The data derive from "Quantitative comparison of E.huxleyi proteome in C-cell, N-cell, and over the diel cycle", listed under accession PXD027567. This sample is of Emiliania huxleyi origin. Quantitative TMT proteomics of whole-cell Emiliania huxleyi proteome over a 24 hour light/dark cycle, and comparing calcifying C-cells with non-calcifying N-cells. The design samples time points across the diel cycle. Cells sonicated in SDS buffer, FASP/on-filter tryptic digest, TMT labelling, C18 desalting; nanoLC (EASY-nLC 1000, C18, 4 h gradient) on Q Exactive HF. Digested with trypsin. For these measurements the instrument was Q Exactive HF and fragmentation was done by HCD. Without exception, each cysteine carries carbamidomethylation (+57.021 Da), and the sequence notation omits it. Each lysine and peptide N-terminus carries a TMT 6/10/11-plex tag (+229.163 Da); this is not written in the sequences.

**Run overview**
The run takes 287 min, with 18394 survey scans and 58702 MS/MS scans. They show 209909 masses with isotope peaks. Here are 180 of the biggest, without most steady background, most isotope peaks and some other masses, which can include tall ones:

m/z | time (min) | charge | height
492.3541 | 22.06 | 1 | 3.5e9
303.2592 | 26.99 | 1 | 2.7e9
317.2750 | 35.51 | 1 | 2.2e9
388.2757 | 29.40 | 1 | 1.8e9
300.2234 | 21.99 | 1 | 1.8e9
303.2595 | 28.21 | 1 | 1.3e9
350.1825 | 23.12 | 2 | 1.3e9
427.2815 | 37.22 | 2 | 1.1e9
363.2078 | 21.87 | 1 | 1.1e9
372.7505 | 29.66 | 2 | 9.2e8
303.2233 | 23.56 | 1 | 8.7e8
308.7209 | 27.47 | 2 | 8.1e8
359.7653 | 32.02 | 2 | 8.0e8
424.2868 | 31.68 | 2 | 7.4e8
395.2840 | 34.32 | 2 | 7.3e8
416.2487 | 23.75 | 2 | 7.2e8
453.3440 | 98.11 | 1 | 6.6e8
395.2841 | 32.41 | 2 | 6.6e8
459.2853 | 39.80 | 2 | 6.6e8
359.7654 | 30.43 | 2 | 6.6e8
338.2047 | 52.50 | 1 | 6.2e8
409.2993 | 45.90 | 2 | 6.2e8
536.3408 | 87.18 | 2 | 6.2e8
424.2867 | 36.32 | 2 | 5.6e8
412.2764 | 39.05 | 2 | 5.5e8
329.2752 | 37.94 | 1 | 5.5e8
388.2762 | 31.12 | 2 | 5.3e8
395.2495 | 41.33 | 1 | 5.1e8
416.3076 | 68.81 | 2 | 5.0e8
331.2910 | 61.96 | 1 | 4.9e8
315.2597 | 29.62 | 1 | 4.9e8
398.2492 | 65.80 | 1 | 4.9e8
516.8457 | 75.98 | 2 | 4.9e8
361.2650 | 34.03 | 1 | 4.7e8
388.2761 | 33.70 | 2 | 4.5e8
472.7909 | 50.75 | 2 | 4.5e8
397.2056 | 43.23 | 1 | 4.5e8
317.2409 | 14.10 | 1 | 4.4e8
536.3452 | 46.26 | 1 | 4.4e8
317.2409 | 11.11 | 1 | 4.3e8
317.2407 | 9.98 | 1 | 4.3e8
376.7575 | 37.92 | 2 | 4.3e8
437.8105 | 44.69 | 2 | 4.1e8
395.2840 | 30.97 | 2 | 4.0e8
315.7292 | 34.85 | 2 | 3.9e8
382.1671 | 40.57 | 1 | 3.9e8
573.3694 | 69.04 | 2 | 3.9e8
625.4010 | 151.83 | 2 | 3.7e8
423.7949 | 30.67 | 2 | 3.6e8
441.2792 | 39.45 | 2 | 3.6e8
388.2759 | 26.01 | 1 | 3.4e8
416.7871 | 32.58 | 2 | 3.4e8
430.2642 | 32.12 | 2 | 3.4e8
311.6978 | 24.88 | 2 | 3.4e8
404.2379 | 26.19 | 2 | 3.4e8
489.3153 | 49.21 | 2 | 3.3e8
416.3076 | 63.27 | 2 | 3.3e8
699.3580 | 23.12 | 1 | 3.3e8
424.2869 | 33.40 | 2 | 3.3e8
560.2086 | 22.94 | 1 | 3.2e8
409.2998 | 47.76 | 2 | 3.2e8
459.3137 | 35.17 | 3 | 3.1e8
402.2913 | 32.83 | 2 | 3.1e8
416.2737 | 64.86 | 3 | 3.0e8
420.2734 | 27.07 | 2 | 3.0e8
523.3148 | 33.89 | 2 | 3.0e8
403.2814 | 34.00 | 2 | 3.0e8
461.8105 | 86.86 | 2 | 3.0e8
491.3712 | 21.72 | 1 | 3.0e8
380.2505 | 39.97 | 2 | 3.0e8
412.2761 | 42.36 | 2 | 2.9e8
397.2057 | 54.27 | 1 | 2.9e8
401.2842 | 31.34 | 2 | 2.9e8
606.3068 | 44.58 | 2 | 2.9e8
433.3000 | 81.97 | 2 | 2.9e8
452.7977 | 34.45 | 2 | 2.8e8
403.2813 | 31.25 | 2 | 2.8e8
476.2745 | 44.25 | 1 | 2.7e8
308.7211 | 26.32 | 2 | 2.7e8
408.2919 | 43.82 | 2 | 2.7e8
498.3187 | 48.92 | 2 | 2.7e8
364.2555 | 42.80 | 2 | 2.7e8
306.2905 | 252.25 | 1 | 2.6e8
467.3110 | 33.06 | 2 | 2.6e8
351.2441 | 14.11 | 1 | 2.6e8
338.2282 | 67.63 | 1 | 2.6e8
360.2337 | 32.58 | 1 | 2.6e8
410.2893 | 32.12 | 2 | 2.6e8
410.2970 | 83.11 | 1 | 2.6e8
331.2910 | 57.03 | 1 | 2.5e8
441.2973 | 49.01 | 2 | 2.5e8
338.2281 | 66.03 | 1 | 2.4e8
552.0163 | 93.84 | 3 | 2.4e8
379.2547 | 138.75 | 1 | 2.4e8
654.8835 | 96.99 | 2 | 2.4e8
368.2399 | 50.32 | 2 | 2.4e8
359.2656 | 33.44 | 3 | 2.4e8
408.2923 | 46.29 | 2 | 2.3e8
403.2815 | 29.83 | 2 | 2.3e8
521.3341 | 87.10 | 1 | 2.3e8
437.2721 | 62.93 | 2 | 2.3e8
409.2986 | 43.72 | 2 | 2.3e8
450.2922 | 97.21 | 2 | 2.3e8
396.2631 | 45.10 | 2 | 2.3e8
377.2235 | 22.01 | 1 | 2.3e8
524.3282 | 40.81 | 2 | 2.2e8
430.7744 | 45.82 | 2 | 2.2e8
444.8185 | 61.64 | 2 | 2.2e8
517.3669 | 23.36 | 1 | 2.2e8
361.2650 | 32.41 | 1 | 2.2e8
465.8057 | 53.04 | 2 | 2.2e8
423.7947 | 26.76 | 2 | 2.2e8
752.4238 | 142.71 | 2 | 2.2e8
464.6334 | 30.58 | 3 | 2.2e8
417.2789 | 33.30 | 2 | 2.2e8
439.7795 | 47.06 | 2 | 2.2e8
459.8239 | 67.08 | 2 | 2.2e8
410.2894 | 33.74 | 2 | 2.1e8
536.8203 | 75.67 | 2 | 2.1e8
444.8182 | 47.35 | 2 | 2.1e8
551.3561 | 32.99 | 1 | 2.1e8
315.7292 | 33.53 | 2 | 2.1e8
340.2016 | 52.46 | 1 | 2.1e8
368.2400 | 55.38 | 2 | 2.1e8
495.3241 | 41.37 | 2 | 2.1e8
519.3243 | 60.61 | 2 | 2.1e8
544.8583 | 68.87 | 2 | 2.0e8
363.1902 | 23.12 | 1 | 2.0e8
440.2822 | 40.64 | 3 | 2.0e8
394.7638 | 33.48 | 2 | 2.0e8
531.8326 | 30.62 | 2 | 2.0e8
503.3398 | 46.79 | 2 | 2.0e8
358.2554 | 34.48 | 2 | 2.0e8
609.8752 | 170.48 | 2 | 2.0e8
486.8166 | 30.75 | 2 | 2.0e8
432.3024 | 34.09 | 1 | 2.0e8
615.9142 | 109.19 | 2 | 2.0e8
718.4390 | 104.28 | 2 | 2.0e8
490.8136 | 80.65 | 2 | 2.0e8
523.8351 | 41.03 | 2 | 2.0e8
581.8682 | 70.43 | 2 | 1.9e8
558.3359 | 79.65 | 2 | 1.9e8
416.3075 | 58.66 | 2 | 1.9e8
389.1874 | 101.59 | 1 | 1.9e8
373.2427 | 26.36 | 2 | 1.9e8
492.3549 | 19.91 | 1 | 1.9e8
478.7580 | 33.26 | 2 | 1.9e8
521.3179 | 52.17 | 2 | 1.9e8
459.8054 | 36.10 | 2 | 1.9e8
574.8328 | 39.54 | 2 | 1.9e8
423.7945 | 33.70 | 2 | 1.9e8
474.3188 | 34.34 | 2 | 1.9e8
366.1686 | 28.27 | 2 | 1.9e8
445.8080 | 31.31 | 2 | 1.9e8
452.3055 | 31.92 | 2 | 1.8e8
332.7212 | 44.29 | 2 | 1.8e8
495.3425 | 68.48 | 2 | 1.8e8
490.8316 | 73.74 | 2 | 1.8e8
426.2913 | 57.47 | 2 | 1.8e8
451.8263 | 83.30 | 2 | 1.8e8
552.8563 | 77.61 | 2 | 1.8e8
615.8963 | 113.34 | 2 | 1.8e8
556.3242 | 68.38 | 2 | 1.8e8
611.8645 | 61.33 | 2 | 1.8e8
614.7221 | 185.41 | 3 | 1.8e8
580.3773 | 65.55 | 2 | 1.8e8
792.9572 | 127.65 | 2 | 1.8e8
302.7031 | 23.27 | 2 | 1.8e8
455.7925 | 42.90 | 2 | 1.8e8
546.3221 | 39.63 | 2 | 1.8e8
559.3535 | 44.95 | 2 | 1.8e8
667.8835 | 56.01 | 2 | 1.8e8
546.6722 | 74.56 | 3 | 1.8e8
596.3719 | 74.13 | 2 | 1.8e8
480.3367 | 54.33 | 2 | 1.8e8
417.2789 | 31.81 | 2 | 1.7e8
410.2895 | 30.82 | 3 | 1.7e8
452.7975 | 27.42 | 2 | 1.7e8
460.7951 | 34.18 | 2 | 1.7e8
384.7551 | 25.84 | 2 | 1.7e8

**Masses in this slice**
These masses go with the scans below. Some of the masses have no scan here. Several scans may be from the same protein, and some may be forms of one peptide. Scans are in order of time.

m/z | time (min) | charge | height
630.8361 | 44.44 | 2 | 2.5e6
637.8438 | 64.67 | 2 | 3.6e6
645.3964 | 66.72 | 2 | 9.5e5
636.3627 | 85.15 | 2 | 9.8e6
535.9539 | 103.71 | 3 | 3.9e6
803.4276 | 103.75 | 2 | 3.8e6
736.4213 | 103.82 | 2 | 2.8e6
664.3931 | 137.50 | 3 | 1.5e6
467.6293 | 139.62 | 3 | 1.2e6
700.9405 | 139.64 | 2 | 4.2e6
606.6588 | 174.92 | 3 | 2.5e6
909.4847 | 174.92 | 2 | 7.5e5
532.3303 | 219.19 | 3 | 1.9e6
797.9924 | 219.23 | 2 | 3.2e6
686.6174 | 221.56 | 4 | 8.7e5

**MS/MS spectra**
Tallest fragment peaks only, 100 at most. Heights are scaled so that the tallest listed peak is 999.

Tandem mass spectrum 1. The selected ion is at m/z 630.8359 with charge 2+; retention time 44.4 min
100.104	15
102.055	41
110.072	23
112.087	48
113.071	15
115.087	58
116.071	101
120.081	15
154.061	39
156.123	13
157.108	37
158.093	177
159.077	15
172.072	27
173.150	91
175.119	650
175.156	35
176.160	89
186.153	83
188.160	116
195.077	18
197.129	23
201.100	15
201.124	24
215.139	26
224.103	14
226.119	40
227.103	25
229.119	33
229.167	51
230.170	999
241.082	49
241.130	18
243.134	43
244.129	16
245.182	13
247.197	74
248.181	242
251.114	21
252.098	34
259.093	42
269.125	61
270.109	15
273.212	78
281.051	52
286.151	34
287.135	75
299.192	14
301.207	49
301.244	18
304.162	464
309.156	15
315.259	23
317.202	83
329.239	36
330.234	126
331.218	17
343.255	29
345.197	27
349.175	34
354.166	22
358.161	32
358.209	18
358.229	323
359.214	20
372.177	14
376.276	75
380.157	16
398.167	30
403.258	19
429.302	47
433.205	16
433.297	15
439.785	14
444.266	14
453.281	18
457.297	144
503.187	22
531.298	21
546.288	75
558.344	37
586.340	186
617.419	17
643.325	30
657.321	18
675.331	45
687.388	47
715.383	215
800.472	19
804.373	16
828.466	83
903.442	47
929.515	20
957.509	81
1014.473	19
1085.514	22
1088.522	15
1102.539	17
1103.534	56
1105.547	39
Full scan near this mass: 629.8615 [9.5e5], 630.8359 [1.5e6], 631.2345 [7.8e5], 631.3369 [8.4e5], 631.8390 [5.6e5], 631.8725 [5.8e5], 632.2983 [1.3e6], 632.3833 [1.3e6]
Ion assignments: imm(E) 102.055 | imm(R-NH3) 112.087 | y1-H2O 157.108 | y1-NH3 158.093 | y1 175.119 | internal-VE-CO 201.124 | internal-EL-CO 215.139 | internal-VE 229.119 | intact tag 230.170 | internal-EE-H2O 241.082 | internal-EL 243.134 | internal-EE 259.093 | y2-H2O 286.151 | y2-NH3 287.135 | y2 304.162 | a1 330.234 | internal-EEL-H2O 354.166 | internal-VEE 358.161 | b1 358.229 | internal-EEL 372.177 | a2 429.302 | y3 433.205 | b2 457.297 | y4 546.288 | a3 558.344 | b3 586.340 | y5-H2O 657.321 | y5 675.331 | a4 687.388 | b4 715.383 | a5 800.472 | y6 804.373 | b5 828.466 | y7 903.442 | a6 929.515 | b6 957.509
Sequences that fit:
1. QVEELEER (confidence 99%)
From: WIBG Mago-binding domain-containing protein (EHUX00137_LOCUS34720, A0A6V2UT02)

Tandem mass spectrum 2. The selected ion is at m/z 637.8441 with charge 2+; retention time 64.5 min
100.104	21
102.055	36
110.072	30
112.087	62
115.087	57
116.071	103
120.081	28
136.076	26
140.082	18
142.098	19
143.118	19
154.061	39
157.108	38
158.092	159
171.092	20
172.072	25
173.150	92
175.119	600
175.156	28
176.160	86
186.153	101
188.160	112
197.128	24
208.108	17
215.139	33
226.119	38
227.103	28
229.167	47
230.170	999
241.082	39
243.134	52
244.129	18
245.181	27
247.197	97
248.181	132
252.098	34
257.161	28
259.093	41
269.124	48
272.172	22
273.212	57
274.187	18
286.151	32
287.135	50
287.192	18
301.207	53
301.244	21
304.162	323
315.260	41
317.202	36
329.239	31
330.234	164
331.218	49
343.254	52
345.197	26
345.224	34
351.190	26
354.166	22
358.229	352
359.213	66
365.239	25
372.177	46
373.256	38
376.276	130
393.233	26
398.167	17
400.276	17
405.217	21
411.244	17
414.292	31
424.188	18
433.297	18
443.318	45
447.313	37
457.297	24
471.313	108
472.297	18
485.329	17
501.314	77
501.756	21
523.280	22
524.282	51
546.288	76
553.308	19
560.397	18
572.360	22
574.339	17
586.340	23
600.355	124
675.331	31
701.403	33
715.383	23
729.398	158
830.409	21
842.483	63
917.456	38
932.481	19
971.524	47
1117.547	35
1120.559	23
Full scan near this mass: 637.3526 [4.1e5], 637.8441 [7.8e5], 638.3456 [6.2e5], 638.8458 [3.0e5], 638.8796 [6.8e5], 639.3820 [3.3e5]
Ion assignments: imm(E) 102.055 | imm(R-NH3) 112.087 | y1-H2O 157.108 | y1-NH3 158.092 | y1 175.119 | intact tag 230.170 | y2-H2O 286.151 | y2-NH3 287.135 | y2 304.162 | a1 330.234 | internal-IEE-H2O 354.166 | b1 358.229 | internal-IEE 372.177 | a2 443.318 | b2 471.313 | y4 546.288 | a3 572.360 | b3 600.355 | y5 675.331 | a4 701.403 | b4 729.398 | b5 842.483 | y7 917.456 | b6 971.524
Sequences that fit:
1. QIEELEER (confidence 99%)
From: WIBG Mago-binding domain-containing protein (EHUX00137_LOCUS34720, A0A6V2UT02)

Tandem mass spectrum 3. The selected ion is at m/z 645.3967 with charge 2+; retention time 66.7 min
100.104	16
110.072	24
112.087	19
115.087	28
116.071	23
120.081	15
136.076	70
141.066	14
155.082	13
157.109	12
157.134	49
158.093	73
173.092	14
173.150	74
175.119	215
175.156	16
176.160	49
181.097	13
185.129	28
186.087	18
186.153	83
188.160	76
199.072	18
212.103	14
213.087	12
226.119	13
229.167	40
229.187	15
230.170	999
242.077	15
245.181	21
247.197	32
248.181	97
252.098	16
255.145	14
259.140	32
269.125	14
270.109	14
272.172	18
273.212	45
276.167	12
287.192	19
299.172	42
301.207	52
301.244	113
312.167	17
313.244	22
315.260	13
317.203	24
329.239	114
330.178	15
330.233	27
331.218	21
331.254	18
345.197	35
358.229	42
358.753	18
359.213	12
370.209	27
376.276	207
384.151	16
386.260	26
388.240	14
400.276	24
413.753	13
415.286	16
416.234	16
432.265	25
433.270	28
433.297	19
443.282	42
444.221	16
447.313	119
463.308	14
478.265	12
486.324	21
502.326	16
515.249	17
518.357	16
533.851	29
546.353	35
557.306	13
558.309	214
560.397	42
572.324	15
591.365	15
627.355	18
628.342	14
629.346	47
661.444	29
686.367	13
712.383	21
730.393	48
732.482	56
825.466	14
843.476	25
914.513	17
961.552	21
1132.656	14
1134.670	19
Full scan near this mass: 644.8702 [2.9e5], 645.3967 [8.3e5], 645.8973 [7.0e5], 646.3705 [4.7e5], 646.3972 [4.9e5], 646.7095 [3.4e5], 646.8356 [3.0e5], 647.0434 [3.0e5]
Ion assignments: intact tag 230.170 | a1 301.244 | b1 329.239 | y5-NH3++ 358.229 | y1 376.276 | a2 415.286 | b2 443.282 | y2 447.313 | b3 558.309 | y3 560.397 | b4 629.346 | y4 661.444 | b5-H2O 712.383 | b5 730.393 | y5 732.482 | b6-H2O 825.466 | b6 843.476 | b7 914.513 | y7 961.552
Sequences that fit:
1. VNDATIAK (confidence 99%)
From: Uncharacterized protein (EHUX00137_LOCUS9601, A0A6V2NHN3)

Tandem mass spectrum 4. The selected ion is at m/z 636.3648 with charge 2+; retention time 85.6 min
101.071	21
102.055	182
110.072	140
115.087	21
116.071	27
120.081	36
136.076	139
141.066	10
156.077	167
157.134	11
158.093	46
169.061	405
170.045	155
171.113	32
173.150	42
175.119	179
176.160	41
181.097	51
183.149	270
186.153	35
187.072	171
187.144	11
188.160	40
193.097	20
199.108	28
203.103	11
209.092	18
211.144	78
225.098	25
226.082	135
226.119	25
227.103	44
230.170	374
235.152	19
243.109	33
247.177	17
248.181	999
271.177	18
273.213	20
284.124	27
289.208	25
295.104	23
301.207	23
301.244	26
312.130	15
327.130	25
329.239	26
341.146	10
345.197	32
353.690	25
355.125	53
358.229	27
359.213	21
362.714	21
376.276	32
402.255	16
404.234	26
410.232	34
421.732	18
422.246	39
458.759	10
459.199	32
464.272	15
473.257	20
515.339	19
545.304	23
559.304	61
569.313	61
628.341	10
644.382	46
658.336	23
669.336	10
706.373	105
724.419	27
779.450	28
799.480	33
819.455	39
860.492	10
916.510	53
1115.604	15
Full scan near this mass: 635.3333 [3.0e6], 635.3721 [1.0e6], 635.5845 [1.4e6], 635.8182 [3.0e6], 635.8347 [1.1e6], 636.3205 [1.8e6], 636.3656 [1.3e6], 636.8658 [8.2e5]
Ion assignments: none made
Sequences that fit: unidentified

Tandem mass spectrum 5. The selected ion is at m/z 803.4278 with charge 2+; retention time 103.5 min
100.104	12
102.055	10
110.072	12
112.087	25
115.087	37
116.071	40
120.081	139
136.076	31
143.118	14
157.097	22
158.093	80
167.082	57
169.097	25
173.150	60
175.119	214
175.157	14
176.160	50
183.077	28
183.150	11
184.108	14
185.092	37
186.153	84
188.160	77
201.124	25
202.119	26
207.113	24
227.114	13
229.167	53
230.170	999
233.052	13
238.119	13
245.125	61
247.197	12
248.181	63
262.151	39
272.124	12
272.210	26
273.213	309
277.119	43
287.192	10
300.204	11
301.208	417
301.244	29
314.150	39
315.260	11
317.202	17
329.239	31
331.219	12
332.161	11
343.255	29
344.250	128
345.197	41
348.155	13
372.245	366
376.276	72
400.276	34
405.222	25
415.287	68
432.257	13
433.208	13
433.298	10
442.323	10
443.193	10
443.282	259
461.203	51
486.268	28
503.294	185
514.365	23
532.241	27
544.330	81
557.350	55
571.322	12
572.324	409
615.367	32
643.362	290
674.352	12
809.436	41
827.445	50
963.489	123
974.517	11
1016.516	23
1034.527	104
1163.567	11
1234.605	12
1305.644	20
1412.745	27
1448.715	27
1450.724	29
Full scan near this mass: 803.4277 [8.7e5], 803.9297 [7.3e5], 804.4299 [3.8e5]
Ion assignments: imm(E) 102.055 | imm(R-NH3) 112.087 | imm(F) 120.081 | internal-PS-CO 157.097 | y1-NH3 158.093 | internal-PS-H2O 167.082 | internal-AP 169.097 | y1 175.119 | internal-PS 185.092 | internal-LS 201.124 | intact tag 230.170 | y2-NH3 245.125 | y2 262.151 | internal-AAE 272.124 | a1 273.213 | internal-FE 277.119 | b1 301.208 | internal-PSF-H2O 314.150 | internal-PSF 332.161 | a2 344.250 | internal-FEA 348.155 | b2 372.245 | a3 415.287 | y4 432.257 | b3 443.282 | internal-PSFE 461.203 | y5-NH3 486.268 | y5 503.294 | internal-PSFEA 532.241 | a4 544.330 | b4 572.324 | a5 615.367 | b5 643.362 | b7-H2O 809.436 | b7 827.445 | y9 963.489 | b8 974.517 | y10-H2O 1016.516 | y10 1034.527 | y11 1163.567 | y12 1234.605 | y13 1305.644
Sequences that fit:
1. AAAEAPSFEAGLSR (confidence 99%)
From: Putative 3-hydroxyacyl-CoA dehydrogenase (EMIHUDRAFT_440242, R1FG06)

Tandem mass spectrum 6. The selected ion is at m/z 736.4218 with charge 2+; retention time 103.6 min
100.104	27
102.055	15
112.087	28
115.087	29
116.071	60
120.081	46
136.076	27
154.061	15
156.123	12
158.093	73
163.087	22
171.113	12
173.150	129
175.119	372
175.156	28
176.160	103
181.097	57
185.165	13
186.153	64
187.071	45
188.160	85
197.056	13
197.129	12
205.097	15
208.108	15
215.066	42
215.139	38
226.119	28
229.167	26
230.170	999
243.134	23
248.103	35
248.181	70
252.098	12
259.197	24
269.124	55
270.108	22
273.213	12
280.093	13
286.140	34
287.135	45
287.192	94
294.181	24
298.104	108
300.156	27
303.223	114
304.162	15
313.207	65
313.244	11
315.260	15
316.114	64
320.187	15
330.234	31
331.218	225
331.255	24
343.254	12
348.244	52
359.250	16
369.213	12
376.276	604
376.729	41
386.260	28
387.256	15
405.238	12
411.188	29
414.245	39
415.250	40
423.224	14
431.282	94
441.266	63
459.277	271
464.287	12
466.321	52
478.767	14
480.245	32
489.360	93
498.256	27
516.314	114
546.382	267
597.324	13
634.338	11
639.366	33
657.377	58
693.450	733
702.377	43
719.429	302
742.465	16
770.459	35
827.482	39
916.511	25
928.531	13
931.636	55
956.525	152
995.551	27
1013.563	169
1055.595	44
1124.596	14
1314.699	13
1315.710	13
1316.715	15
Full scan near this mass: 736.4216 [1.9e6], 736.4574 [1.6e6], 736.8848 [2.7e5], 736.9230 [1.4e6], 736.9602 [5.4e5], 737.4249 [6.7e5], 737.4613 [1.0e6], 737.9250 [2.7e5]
Ion assignments: imm(E) 102.055 | imm(R-NH3) 112.087 | y1-NH3 158.093 | y1 175.119 | intact tag 230.170 | internal-GEV 286.140 | y2-NH3 287.135 | internal-LGE 300.156 | a1 303.223 | y2 304.162 | b1 331.218 | internal-PTLG 369.213 | a2 431.282 | b2-H2O 441.266 | b2 459.277 | internal-PTLGE 498.256 | y4 516.314 | internal-PTLGEV 597.324 | b4-H2O 639.366 | b4 657.377 | y6 702.377 | a5 742.465 | b5 770.459 | b6 827.482 | y8 916.511 | a7 928.531 | b7 956.525 | y9-H2O 995.551 | y9 1013.563 | b8 1055.595 | y10-NH3 1124.596
Sequences that fit:
1. TQPTLGEVIER (confidence 99%)
From: Putative 3-hydroxyacyl-CoA dehydrogenase (EMIHUDRAFT_440242, R1FG06)

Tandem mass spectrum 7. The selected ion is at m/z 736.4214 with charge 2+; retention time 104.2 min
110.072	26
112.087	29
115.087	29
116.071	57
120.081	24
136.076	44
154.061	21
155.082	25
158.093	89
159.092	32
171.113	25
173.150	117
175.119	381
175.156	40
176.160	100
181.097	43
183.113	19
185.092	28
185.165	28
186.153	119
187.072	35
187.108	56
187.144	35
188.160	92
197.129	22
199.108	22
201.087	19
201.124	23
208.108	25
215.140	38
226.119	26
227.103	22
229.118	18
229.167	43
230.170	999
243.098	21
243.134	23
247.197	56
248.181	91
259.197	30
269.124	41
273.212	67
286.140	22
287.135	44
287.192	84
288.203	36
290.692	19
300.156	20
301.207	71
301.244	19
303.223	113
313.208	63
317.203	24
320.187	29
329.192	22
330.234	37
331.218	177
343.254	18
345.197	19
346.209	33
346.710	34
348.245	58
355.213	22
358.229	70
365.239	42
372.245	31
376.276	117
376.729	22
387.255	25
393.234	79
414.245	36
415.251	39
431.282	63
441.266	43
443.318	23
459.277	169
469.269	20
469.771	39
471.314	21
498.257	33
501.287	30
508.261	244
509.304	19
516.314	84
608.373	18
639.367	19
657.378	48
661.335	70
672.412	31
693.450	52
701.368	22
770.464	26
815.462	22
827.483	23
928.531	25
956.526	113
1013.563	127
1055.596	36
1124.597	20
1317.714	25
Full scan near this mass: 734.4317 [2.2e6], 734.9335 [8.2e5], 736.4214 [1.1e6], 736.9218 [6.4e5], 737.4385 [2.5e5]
Same precursor as scan 6. Shared peaks include scan 6's b4, b5, b6, b7, b8, y1, y4 and y9.
Ion assignments: imm(R-NH3) 112.087 | y1-NH3 158.093 | y1 175.119 | intact tag 230.170 | internal-GEV 286.140 | y2-NH3 287.135 | internal-LGE 300.156 | a1 303.223 | b1 331.218 | a2 431.282 | b2-H2O 441.266 | b2 459.277 | internal-PTLGE 498.257 | y4 516.314 | b4-H2O 639.367 | b4 657.378 | b5 770.464 | y7 815.462 | b6 827.483 | a7 928.531 | b7 956.526 | y9 1013.563 | b8 1055.596 | y10-NH3 1124.597
Sequences that fit:
1. TQPTLGEVIER (confidence 99%)
From: Putative 3-hydroxyacyl-CoA dehydrogenase (EMIHUDRAFT_440242, R1FG06)

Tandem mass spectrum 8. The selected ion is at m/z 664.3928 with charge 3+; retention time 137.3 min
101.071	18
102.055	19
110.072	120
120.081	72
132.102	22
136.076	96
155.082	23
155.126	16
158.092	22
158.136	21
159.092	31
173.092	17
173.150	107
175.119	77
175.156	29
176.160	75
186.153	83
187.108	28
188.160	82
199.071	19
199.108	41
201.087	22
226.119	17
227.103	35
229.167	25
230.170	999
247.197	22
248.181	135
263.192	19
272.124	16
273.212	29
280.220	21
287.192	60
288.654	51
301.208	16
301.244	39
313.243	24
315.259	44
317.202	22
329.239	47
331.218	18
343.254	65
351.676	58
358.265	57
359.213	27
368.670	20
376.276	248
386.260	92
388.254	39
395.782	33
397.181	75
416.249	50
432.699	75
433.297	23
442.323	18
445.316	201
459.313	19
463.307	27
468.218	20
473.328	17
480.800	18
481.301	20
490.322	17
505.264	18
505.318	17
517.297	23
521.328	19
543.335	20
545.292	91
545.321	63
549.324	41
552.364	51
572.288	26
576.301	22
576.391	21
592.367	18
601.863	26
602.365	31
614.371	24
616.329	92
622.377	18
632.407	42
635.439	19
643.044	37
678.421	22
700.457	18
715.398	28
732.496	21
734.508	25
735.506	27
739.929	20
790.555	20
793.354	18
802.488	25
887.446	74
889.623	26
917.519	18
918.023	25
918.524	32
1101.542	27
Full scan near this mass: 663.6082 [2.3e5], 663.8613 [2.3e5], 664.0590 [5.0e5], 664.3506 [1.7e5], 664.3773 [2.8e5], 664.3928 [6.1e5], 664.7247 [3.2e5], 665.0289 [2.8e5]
Ion assignments: imm(E) 102.055 | imm(W) 159.092 | intact tag 230.170 | internal-VGD 272.124 | y1-H2O 358.265 | y1 376.276 | a1 388.254 | y3++ 395.782 | b1 416.249 | y4++ 445.316 | a2 517.297 | b2 545.292 | y6++ 552.364 | b3 616.329 | b4 715.398 | y3 790.555 | b6 887.446 | y4 889.623 | b8 1101.542
Sequences that fit:
1. WEAVGDVDVGKK selected as M+1 (confidence 99%)
From: WIBG Mago-binding domain-containing protein (EHUX00137_LOCUS34720, A0A6V2UT02)

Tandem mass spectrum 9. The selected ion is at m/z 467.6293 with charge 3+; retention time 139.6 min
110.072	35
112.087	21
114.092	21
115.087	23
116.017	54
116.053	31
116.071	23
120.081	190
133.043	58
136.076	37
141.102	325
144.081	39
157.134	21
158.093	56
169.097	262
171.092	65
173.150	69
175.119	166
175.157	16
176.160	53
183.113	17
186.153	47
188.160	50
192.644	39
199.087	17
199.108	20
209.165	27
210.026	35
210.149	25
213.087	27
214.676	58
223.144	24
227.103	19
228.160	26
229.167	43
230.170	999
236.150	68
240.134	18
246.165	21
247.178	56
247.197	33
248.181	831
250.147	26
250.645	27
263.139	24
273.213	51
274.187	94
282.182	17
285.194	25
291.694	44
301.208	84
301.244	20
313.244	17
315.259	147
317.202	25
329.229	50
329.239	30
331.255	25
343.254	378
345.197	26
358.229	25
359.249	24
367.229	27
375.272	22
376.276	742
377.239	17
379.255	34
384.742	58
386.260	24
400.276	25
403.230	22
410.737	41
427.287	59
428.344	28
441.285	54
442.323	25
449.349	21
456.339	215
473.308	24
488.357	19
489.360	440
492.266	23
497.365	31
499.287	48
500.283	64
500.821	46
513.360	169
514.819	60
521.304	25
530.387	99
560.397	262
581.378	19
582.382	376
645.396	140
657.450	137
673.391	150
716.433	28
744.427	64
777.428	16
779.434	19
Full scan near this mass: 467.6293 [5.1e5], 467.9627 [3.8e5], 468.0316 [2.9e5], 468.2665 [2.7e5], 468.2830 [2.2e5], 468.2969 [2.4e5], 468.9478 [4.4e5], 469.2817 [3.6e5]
Ion assignments: imm(C(cam)) 133.043 | intact tag 230.170 | internal-APA 240.134 | internal-PAI 282.182 | a1 315.259 | y4++ 329.229 | b1 343.254 | y1-NH3 359.249 | y1 376.276 | a2 428.344 | b2 456.339 | y2 489.360 | b3 513.360 | y8-NH3++ 521.304 | y3 560.397 | a4 645.396 | y4 657.450 | b4 673.391 | a5 716.433 | b5 744.427
Sequences that fit:
1. LIGCAPAIK (confidence 99%)
From: Putative 3-hydroxyacyl-CoA dehydrogenase (EMIHUDRAFT_440242, R1FG06)

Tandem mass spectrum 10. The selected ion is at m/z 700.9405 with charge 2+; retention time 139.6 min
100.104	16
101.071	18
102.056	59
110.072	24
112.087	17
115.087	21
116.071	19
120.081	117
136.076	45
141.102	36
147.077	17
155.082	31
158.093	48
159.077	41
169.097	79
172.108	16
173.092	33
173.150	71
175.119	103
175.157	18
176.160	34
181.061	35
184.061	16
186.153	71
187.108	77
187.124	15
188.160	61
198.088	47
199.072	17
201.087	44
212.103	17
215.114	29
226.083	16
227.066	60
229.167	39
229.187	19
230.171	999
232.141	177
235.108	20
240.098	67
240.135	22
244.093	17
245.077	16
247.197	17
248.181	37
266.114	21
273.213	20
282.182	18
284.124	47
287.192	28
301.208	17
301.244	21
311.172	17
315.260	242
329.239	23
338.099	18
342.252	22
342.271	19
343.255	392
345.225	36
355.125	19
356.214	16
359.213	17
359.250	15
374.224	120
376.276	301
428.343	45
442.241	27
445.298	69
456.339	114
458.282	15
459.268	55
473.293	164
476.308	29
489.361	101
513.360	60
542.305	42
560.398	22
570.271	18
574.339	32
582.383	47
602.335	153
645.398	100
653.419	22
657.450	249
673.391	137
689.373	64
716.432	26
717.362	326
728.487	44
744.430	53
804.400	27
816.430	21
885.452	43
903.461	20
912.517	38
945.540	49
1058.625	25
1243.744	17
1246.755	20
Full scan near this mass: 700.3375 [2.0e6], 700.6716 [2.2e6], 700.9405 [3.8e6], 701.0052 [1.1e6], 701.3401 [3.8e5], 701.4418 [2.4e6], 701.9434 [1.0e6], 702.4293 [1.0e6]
The same neutral mass as scan 9, in a different charge state and at about the same time. Shared peaks include that scan's b2, b3, b4, b5, y1, y2, y3 and y4.
Ion assignments: intact tag 230.171 | internal-APA 240.135 | internal-PAI 282.182 | a1 315.260 | b1 343.255 | y1-NH3 359.250 | y1 376.276 | a2 428.343 | b2 456.339 | y2 489.361 | b3 513.360 | y3 560.398 | a4 645.398 | y4 657.450 | b4 673.391 | a5 716.432 | y5 728.487 | b5 744.430 | b7 912.517 | y7 945.540 | y8 1058.625
Sequences that fit:
1. LIGCAPAIK (confidence 99%)
From: Putative 3-hydroxyacyl-CoA dehydrogenase (EMIHUDRAFT_440242, R1FG06)

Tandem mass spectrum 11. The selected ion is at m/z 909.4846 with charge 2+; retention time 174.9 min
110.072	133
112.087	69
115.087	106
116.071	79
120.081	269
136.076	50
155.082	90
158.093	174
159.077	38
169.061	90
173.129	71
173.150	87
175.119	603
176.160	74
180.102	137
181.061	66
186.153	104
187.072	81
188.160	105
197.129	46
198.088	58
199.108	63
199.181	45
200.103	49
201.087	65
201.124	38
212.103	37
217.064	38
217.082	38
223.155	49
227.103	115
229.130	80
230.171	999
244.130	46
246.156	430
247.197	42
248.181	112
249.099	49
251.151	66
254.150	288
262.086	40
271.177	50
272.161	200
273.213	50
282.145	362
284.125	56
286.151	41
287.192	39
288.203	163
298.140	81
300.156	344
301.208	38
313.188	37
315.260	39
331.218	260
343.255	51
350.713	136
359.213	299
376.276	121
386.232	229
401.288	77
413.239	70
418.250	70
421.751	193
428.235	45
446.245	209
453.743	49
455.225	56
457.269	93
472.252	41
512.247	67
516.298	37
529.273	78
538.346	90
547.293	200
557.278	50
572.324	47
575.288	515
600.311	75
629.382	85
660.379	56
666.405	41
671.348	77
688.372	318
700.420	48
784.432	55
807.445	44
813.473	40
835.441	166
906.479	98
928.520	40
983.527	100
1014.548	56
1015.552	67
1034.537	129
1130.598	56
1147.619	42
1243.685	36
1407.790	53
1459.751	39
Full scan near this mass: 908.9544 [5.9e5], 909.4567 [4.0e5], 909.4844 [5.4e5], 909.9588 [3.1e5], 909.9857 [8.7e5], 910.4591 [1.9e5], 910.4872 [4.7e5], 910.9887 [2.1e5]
Ion assignments: imm(R-NH3) 112.087 | imm(F) 120.081 | internal-GP 155.082 | y1-NH3 158.093 | y1 175.119 | internal-PE-CO 199.108 | internal-AQ 200.103 | internal-EA 201.087 | internal-SE 217.082 | internal-PE 227.103 | y2-NH3 229.130 | intact tag 230.171 | y2 246.156 | internal-GPE 284.125 | internal-PEA 298.140 | internal-AQL 313.188 | a1 331.218 | b1 359.213 | a2 418.250 | b2-H2O 428.235 | b2 446.245 | y4-NH3 455.225 | y4 472.252 | y5-NH3 512.247 | y5 529.273 | a3 547.293 | b3-H2O 557.278 | b3 575.288 | y6 600.311 | a4 660.379 | y7 671.348 | b4 688.372 | y8 784.432 | a5 807.445 | b5 835.441 | b6 906.479 | y10 983.527 | b7 1034.537 | y11 1130.598 | b8 1147.619 | y12 1243.685 | y14 1459.751
Sequences that fit:
1. ESELFAQLAAGPEAR (confidence 99%)
From: Putative 3-hydroxyacyl-CoA dehydrogenase (EMIHUDRAFT_440242, R1FG06)

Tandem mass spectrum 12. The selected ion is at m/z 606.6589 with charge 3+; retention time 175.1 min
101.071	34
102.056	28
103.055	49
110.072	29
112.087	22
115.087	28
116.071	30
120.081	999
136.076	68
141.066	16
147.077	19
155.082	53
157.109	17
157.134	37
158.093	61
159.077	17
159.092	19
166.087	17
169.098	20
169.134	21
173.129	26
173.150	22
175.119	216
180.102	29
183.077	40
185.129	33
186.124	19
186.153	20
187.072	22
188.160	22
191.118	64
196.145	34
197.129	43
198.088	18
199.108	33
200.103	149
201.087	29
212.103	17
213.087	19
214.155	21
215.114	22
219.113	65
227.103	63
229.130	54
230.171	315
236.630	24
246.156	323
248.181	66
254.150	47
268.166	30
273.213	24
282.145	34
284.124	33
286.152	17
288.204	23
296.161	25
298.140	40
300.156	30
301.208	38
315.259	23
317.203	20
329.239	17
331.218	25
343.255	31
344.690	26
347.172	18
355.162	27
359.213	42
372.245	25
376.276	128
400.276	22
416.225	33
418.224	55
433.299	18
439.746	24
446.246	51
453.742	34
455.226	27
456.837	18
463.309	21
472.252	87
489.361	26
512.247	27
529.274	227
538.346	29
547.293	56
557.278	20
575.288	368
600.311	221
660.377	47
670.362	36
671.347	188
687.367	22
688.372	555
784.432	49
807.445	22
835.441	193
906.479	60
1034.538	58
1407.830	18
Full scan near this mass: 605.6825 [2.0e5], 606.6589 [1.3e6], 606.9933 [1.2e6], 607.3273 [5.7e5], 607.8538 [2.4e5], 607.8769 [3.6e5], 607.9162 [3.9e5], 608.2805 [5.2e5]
Same neutral mass as scan 11, in a different charge state and at about the same time. Recurring here: that scan's b7, y1, y2, y4, y5, y6, y7 and y8.
Ion assignments: imm(Q) 101.071 | imm(E) 102.056 | imm(R-NH3) 112.087 | imm(F) 120.081 | internal-GP 155.082 | y1-H2O 157.109 | internal-LA-CO 157.134 | y1-NH3 158.093 | y1 175.119 | internal-EA-H2O 183.077 | internal-LA 185.129 | internal-FA-CO 191.118 | internal-PE-CO 199.108 | internal-AQ 200.103 | internal-EA 201.087 | internal-FA 219.113 | internal-PE 227.103 | y2-NH3 229.130 | intact tag 230.171 | y4++ 236.630 | y2 246.156 | internal-GPE 284.124 | internal-PEA 298.140 | a1 331.218 | internal-FAQ 347.172 | internal-AGPE 355.162 | b1 359.213 | b2 446.246 | y4-NH3 455.226 | y4 472.252 | y5-NH3 512.247 | y5 529.274 | a3 547.293 | b3-H2O 557.278 | b3 575.288 | y6 600.311 | a4 660.377 | b4-H2O 670.362 | y7 671.347 | b4 688.372 | y8 784.432 | a5 807.445 | b5 835.441 | b6 906.479 | b7 1034.538
Sequences that fit:
1. ESELFAQLAAGPEAR (confidence 99%)
From: Putative 3-hydroxyacyl-CoA dehydrogenase (EMIHUDRAFT_440242, R1FG06)

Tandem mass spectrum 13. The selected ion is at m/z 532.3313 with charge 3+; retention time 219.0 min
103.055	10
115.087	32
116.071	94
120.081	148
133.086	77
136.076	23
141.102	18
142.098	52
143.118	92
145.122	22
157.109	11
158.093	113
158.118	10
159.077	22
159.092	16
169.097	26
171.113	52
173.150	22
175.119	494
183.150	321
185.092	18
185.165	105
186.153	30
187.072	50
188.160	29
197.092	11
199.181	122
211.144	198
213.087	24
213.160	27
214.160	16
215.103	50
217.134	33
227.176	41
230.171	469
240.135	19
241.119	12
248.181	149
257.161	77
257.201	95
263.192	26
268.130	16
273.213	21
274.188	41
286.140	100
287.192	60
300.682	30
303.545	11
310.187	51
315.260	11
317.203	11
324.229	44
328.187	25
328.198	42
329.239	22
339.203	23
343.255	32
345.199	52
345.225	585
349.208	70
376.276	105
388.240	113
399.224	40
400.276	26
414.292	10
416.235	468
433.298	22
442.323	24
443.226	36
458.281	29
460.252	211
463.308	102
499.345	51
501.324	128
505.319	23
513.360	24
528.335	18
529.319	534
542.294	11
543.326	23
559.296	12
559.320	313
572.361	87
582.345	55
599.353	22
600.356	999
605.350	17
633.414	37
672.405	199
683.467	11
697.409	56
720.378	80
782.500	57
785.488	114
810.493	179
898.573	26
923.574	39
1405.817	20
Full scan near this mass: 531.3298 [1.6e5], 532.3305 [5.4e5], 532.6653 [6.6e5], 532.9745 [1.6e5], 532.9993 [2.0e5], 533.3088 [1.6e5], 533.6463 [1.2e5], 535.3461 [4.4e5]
Ion assignments: internal-AP-CO 141.102 | internal-AV-CO 143.118 | y1-H2O 157.109 | y1-NH3 158.093 | internal-DA-CO 159.077 | internal-AP 169.097 | internal-AV 171.113 | y1 175.119 | internal-PL-CO 183.150 | internal-IV-CO 185.165 | internal-DA 187.072 | internal-LL-CO 199.181 | internal-PL 211.144 | internal-IV 213.160 | internal-VD 215.103 | internal-LL 227.176 | intact tag 230.171 | y2-NH3 257.161 | y2 274.188 | internal-VDA 286.140 | b1 287.192 | internal-PLL 324.229 | internal-IVD 328.187 | y3-NH3 328.198 | y3 345.225 | a2 388.240 | internal-IVDA 399.224 | b2 416.235 | y4-NH3 443.226 | y4 460.252 | a3 501.324 | b3 529.319 | y5-NH3 542.294 | y5 559.320 | a4 572.361 | b4-H2O 582.345 | b4 600.356 | y6 672.405 | b5 697.409 | a6 782.500 | y7 785.488 | b6 810.493 | y8 898.573 | b7 923.574
Sequences that fit:
1. GELAPLLIVDAVR (confidence 99%)
From: Putative 3-hydroxyacyl-CoA dehydrogenase (EMIHUDRAFT_440242, R1FG06)

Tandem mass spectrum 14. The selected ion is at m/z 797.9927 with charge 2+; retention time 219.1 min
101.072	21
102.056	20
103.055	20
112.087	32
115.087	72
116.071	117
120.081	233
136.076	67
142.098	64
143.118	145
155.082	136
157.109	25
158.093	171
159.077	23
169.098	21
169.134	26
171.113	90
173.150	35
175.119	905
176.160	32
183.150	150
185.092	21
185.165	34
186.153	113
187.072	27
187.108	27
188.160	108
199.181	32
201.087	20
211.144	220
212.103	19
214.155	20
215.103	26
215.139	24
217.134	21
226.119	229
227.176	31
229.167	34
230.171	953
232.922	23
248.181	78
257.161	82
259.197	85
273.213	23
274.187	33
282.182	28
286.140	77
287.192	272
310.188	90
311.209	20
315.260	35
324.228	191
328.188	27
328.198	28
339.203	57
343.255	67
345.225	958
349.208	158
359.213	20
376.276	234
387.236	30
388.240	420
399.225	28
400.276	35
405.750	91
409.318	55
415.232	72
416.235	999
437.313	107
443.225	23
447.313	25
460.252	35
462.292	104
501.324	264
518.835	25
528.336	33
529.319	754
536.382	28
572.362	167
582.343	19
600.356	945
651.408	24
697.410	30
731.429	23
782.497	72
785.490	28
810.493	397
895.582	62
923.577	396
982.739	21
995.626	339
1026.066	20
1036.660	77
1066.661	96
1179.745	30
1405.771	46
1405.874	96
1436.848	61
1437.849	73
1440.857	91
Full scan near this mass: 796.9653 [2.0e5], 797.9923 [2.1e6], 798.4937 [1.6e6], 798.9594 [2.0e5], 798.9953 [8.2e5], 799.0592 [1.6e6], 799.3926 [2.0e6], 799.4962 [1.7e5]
The same neutral mass as scan 13, at another charge and at about the same time. Shared peaks include that scan's b5, b6, b7, y1, y2, y3, y4 and y7.
Ion assignments: imm(E) 102.056 | imm(R-NH3) 112.087 | internal-AV-CO 143.118 | y1-H2O 157.109 | y1-NH3 158.093 | internal-DA-CO 159.077 | internal-AP 169.098 | internal-AV 171.113 | y1 175.119 | internal-PL-CO 183.150 | internal-DA 187.072 | internal-VD-CO 187.108 | internal-LL-CO 199.181 | internal-PL 211.144 | internal-VD 215.103 | internal-LL 227.176 | intact tag 230.171 | y2-NH3 257.161 | a1 259.197 | y2 274.187 | internal-LAP 282.182 | internal-VDA 286.140 | b1 287.192 | internal-PLL 324.228 | internal-IVD 328.188 | y3-NH3 328.198 | y3 345.225 | a2 388.240 | internal-IVDA 399.225 | b2 416.235 | internal-PLLI 437.313 | y4-NH3 443.225 | y4 460.252 | a3 501.324 | b3 529.319 | internal-PLLIV 536.382 | a4 572.362 | b4-H2O 582.343 | b4 600.356 | internal-PLLIVD 651.408 | b5 697.410 | a6 782.497 | y7 785.490 | b6 810.493 | a7 895.582 | b7 923.577 | y9 995.626 | b8 1036.660 | y10 1066.661 | y11 1179.745
Sequences that fit:
1. GELAPLLIVDAVR (confidence 99%)
From: Putative 3-hydroxyacyl-CoA dehydrogenase (EMIHUDRAFT_440242, R1FG06)

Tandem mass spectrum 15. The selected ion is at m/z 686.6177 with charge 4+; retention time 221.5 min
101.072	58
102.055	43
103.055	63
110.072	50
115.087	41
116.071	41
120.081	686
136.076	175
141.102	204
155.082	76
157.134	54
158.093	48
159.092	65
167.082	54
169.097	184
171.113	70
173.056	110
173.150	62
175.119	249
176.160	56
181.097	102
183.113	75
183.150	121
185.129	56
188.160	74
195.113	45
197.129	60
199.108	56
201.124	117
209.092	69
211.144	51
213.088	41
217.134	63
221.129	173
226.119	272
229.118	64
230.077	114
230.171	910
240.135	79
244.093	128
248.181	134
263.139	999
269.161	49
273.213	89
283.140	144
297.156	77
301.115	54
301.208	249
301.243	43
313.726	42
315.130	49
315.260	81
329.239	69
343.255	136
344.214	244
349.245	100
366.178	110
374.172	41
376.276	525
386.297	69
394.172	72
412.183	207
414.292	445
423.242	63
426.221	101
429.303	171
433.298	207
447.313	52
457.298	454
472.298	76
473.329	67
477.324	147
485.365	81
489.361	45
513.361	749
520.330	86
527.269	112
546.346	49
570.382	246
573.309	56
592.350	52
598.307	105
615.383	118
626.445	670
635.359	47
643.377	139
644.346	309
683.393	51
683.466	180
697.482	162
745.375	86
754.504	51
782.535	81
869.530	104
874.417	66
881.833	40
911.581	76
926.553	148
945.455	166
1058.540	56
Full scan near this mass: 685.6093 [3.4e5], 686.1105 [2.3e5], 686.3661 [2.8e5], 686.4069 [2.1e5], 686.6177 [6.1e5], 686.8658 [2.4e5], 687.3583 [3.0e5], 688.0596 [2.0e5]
Ion assignments: imm(E) 102.055 | imm(H) 110.072 | imm(F) 120.081 | y1-NH3 158.093 | y1 175.119 | internal-PAG 226.119 | internal-GDG 230.077 | intact tag 230.171 | internal-AGD 244.093 | a1 273.213 | internal-PAGA 297.156 | internal-AGDG 301.115 | b1 301.208 | internal-AGAD 315.130 | a2 386.297 | internal-PAGAD 412.183 | b2 414.292 | y4 426.221 | a3 485.365 | b3 513.361 | y5 527.269 | y6 598.307 | b4 626.445 | b5 697.482 | y7 745.375 | b6 754.504 | b7 869.530 | y8 874.417 | b8 926.553 | y9 945.455 | y10 1058.540
Sequences that fit:
1. ALVLAGDGVTFPAGADIAEFATGGHR selected as M+1 (confidence 99%)
From: Putative 3-hydroxyacyl-CoA dehydrogenase (EMIHUDRAFT_440242, R1FG06)

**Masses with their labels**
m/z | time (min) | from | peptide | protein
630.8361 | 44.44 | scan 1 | QVEELEER | WIBG Mago-binding domain-containing protein (A0A6V2UT02)
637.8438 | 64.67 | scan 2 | QIEELEER | WIBG Mago-binding domain-containing protein (A0A6V2UT02)
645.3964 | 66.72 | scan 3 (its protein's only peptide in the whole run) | VNDATIAK | Uncharacterized protein (A0A6V2NHN3) (rests on one peptide)
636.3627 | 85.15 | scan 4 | no label | -
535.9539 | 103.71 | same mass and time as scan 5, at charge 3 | AAAEAPSFEAGLSR | Putative 3-hydroxyacyl-CoA dehydrogenase (R1FG06)
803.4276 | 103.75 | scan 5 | AAAEAPSFEAGLSR | Putative 3-hydroxyacyl-CoA dehydrogenase (R1FG06)
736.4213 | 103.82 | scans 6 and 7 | TQPTLGEVIER | Putative 3-hydroxyacyl-CoA dehydrogenase (R1FG06)
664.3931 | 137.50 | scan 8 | WEAVGDVDVGKK selected as M+1 | WIBG Mago-binding domain-containing protein (A0A6V2UT02)
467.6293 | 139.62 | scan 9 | LIGCAPAIK | Putative 3-hydroxyacyl-CoA dehydrogenase (R1FG06)
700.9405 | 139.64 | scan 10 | LIGCAPAIK | Putative 3-hydroxyacyl-CoA dehydrogenase (R1FG06)
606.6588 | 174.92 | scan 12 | ESELFAQLAAGPEAR | Putative 3-hydroxyacyl-CoA dehydrogenase (R1FG06)
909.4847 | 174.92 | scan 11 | ESELFAQLAAGPEAR | Putative 3-hydroxyacyl-CoA dehydrogenase (R1FG06)
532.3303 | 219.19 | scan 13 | GELAPLLIVDAVR | Putative 3-hydroxyacyl-CoA dehydrogenase (R1FG06)
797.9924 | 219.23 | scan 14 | GELAPLLIVDAVR | Putative 3-hydroxyacyl-CoA dehydrogenase (R1FG06)
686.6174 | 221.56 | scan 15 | ALVLAGDGVTFPAGADIAEFATGGHR selected as M+1 | Putative 3-hydroxyacyl-CoA dehydrogenase (R1FG06)

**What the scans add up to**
- Scans 1, 2 and 8: 3 peptides of WIBG Mago-binding domain-containing protein (EHUX00137_LOCUS34720, A0A6V2UT02). These scans cover residues 156-163, 191-202 and 212-219 of its 255 residues.
- Scans 5, 6, 7, 9, 10, 11, 12, 13, 14 and 15: 6 peptides of Putative 3-hydroxyacyl-CoA dehydrogenase (EMIHUDRAFT_440242, R1FG06). These scans cover residues 45-81, 141-149 and 229-270 of its 711 residues.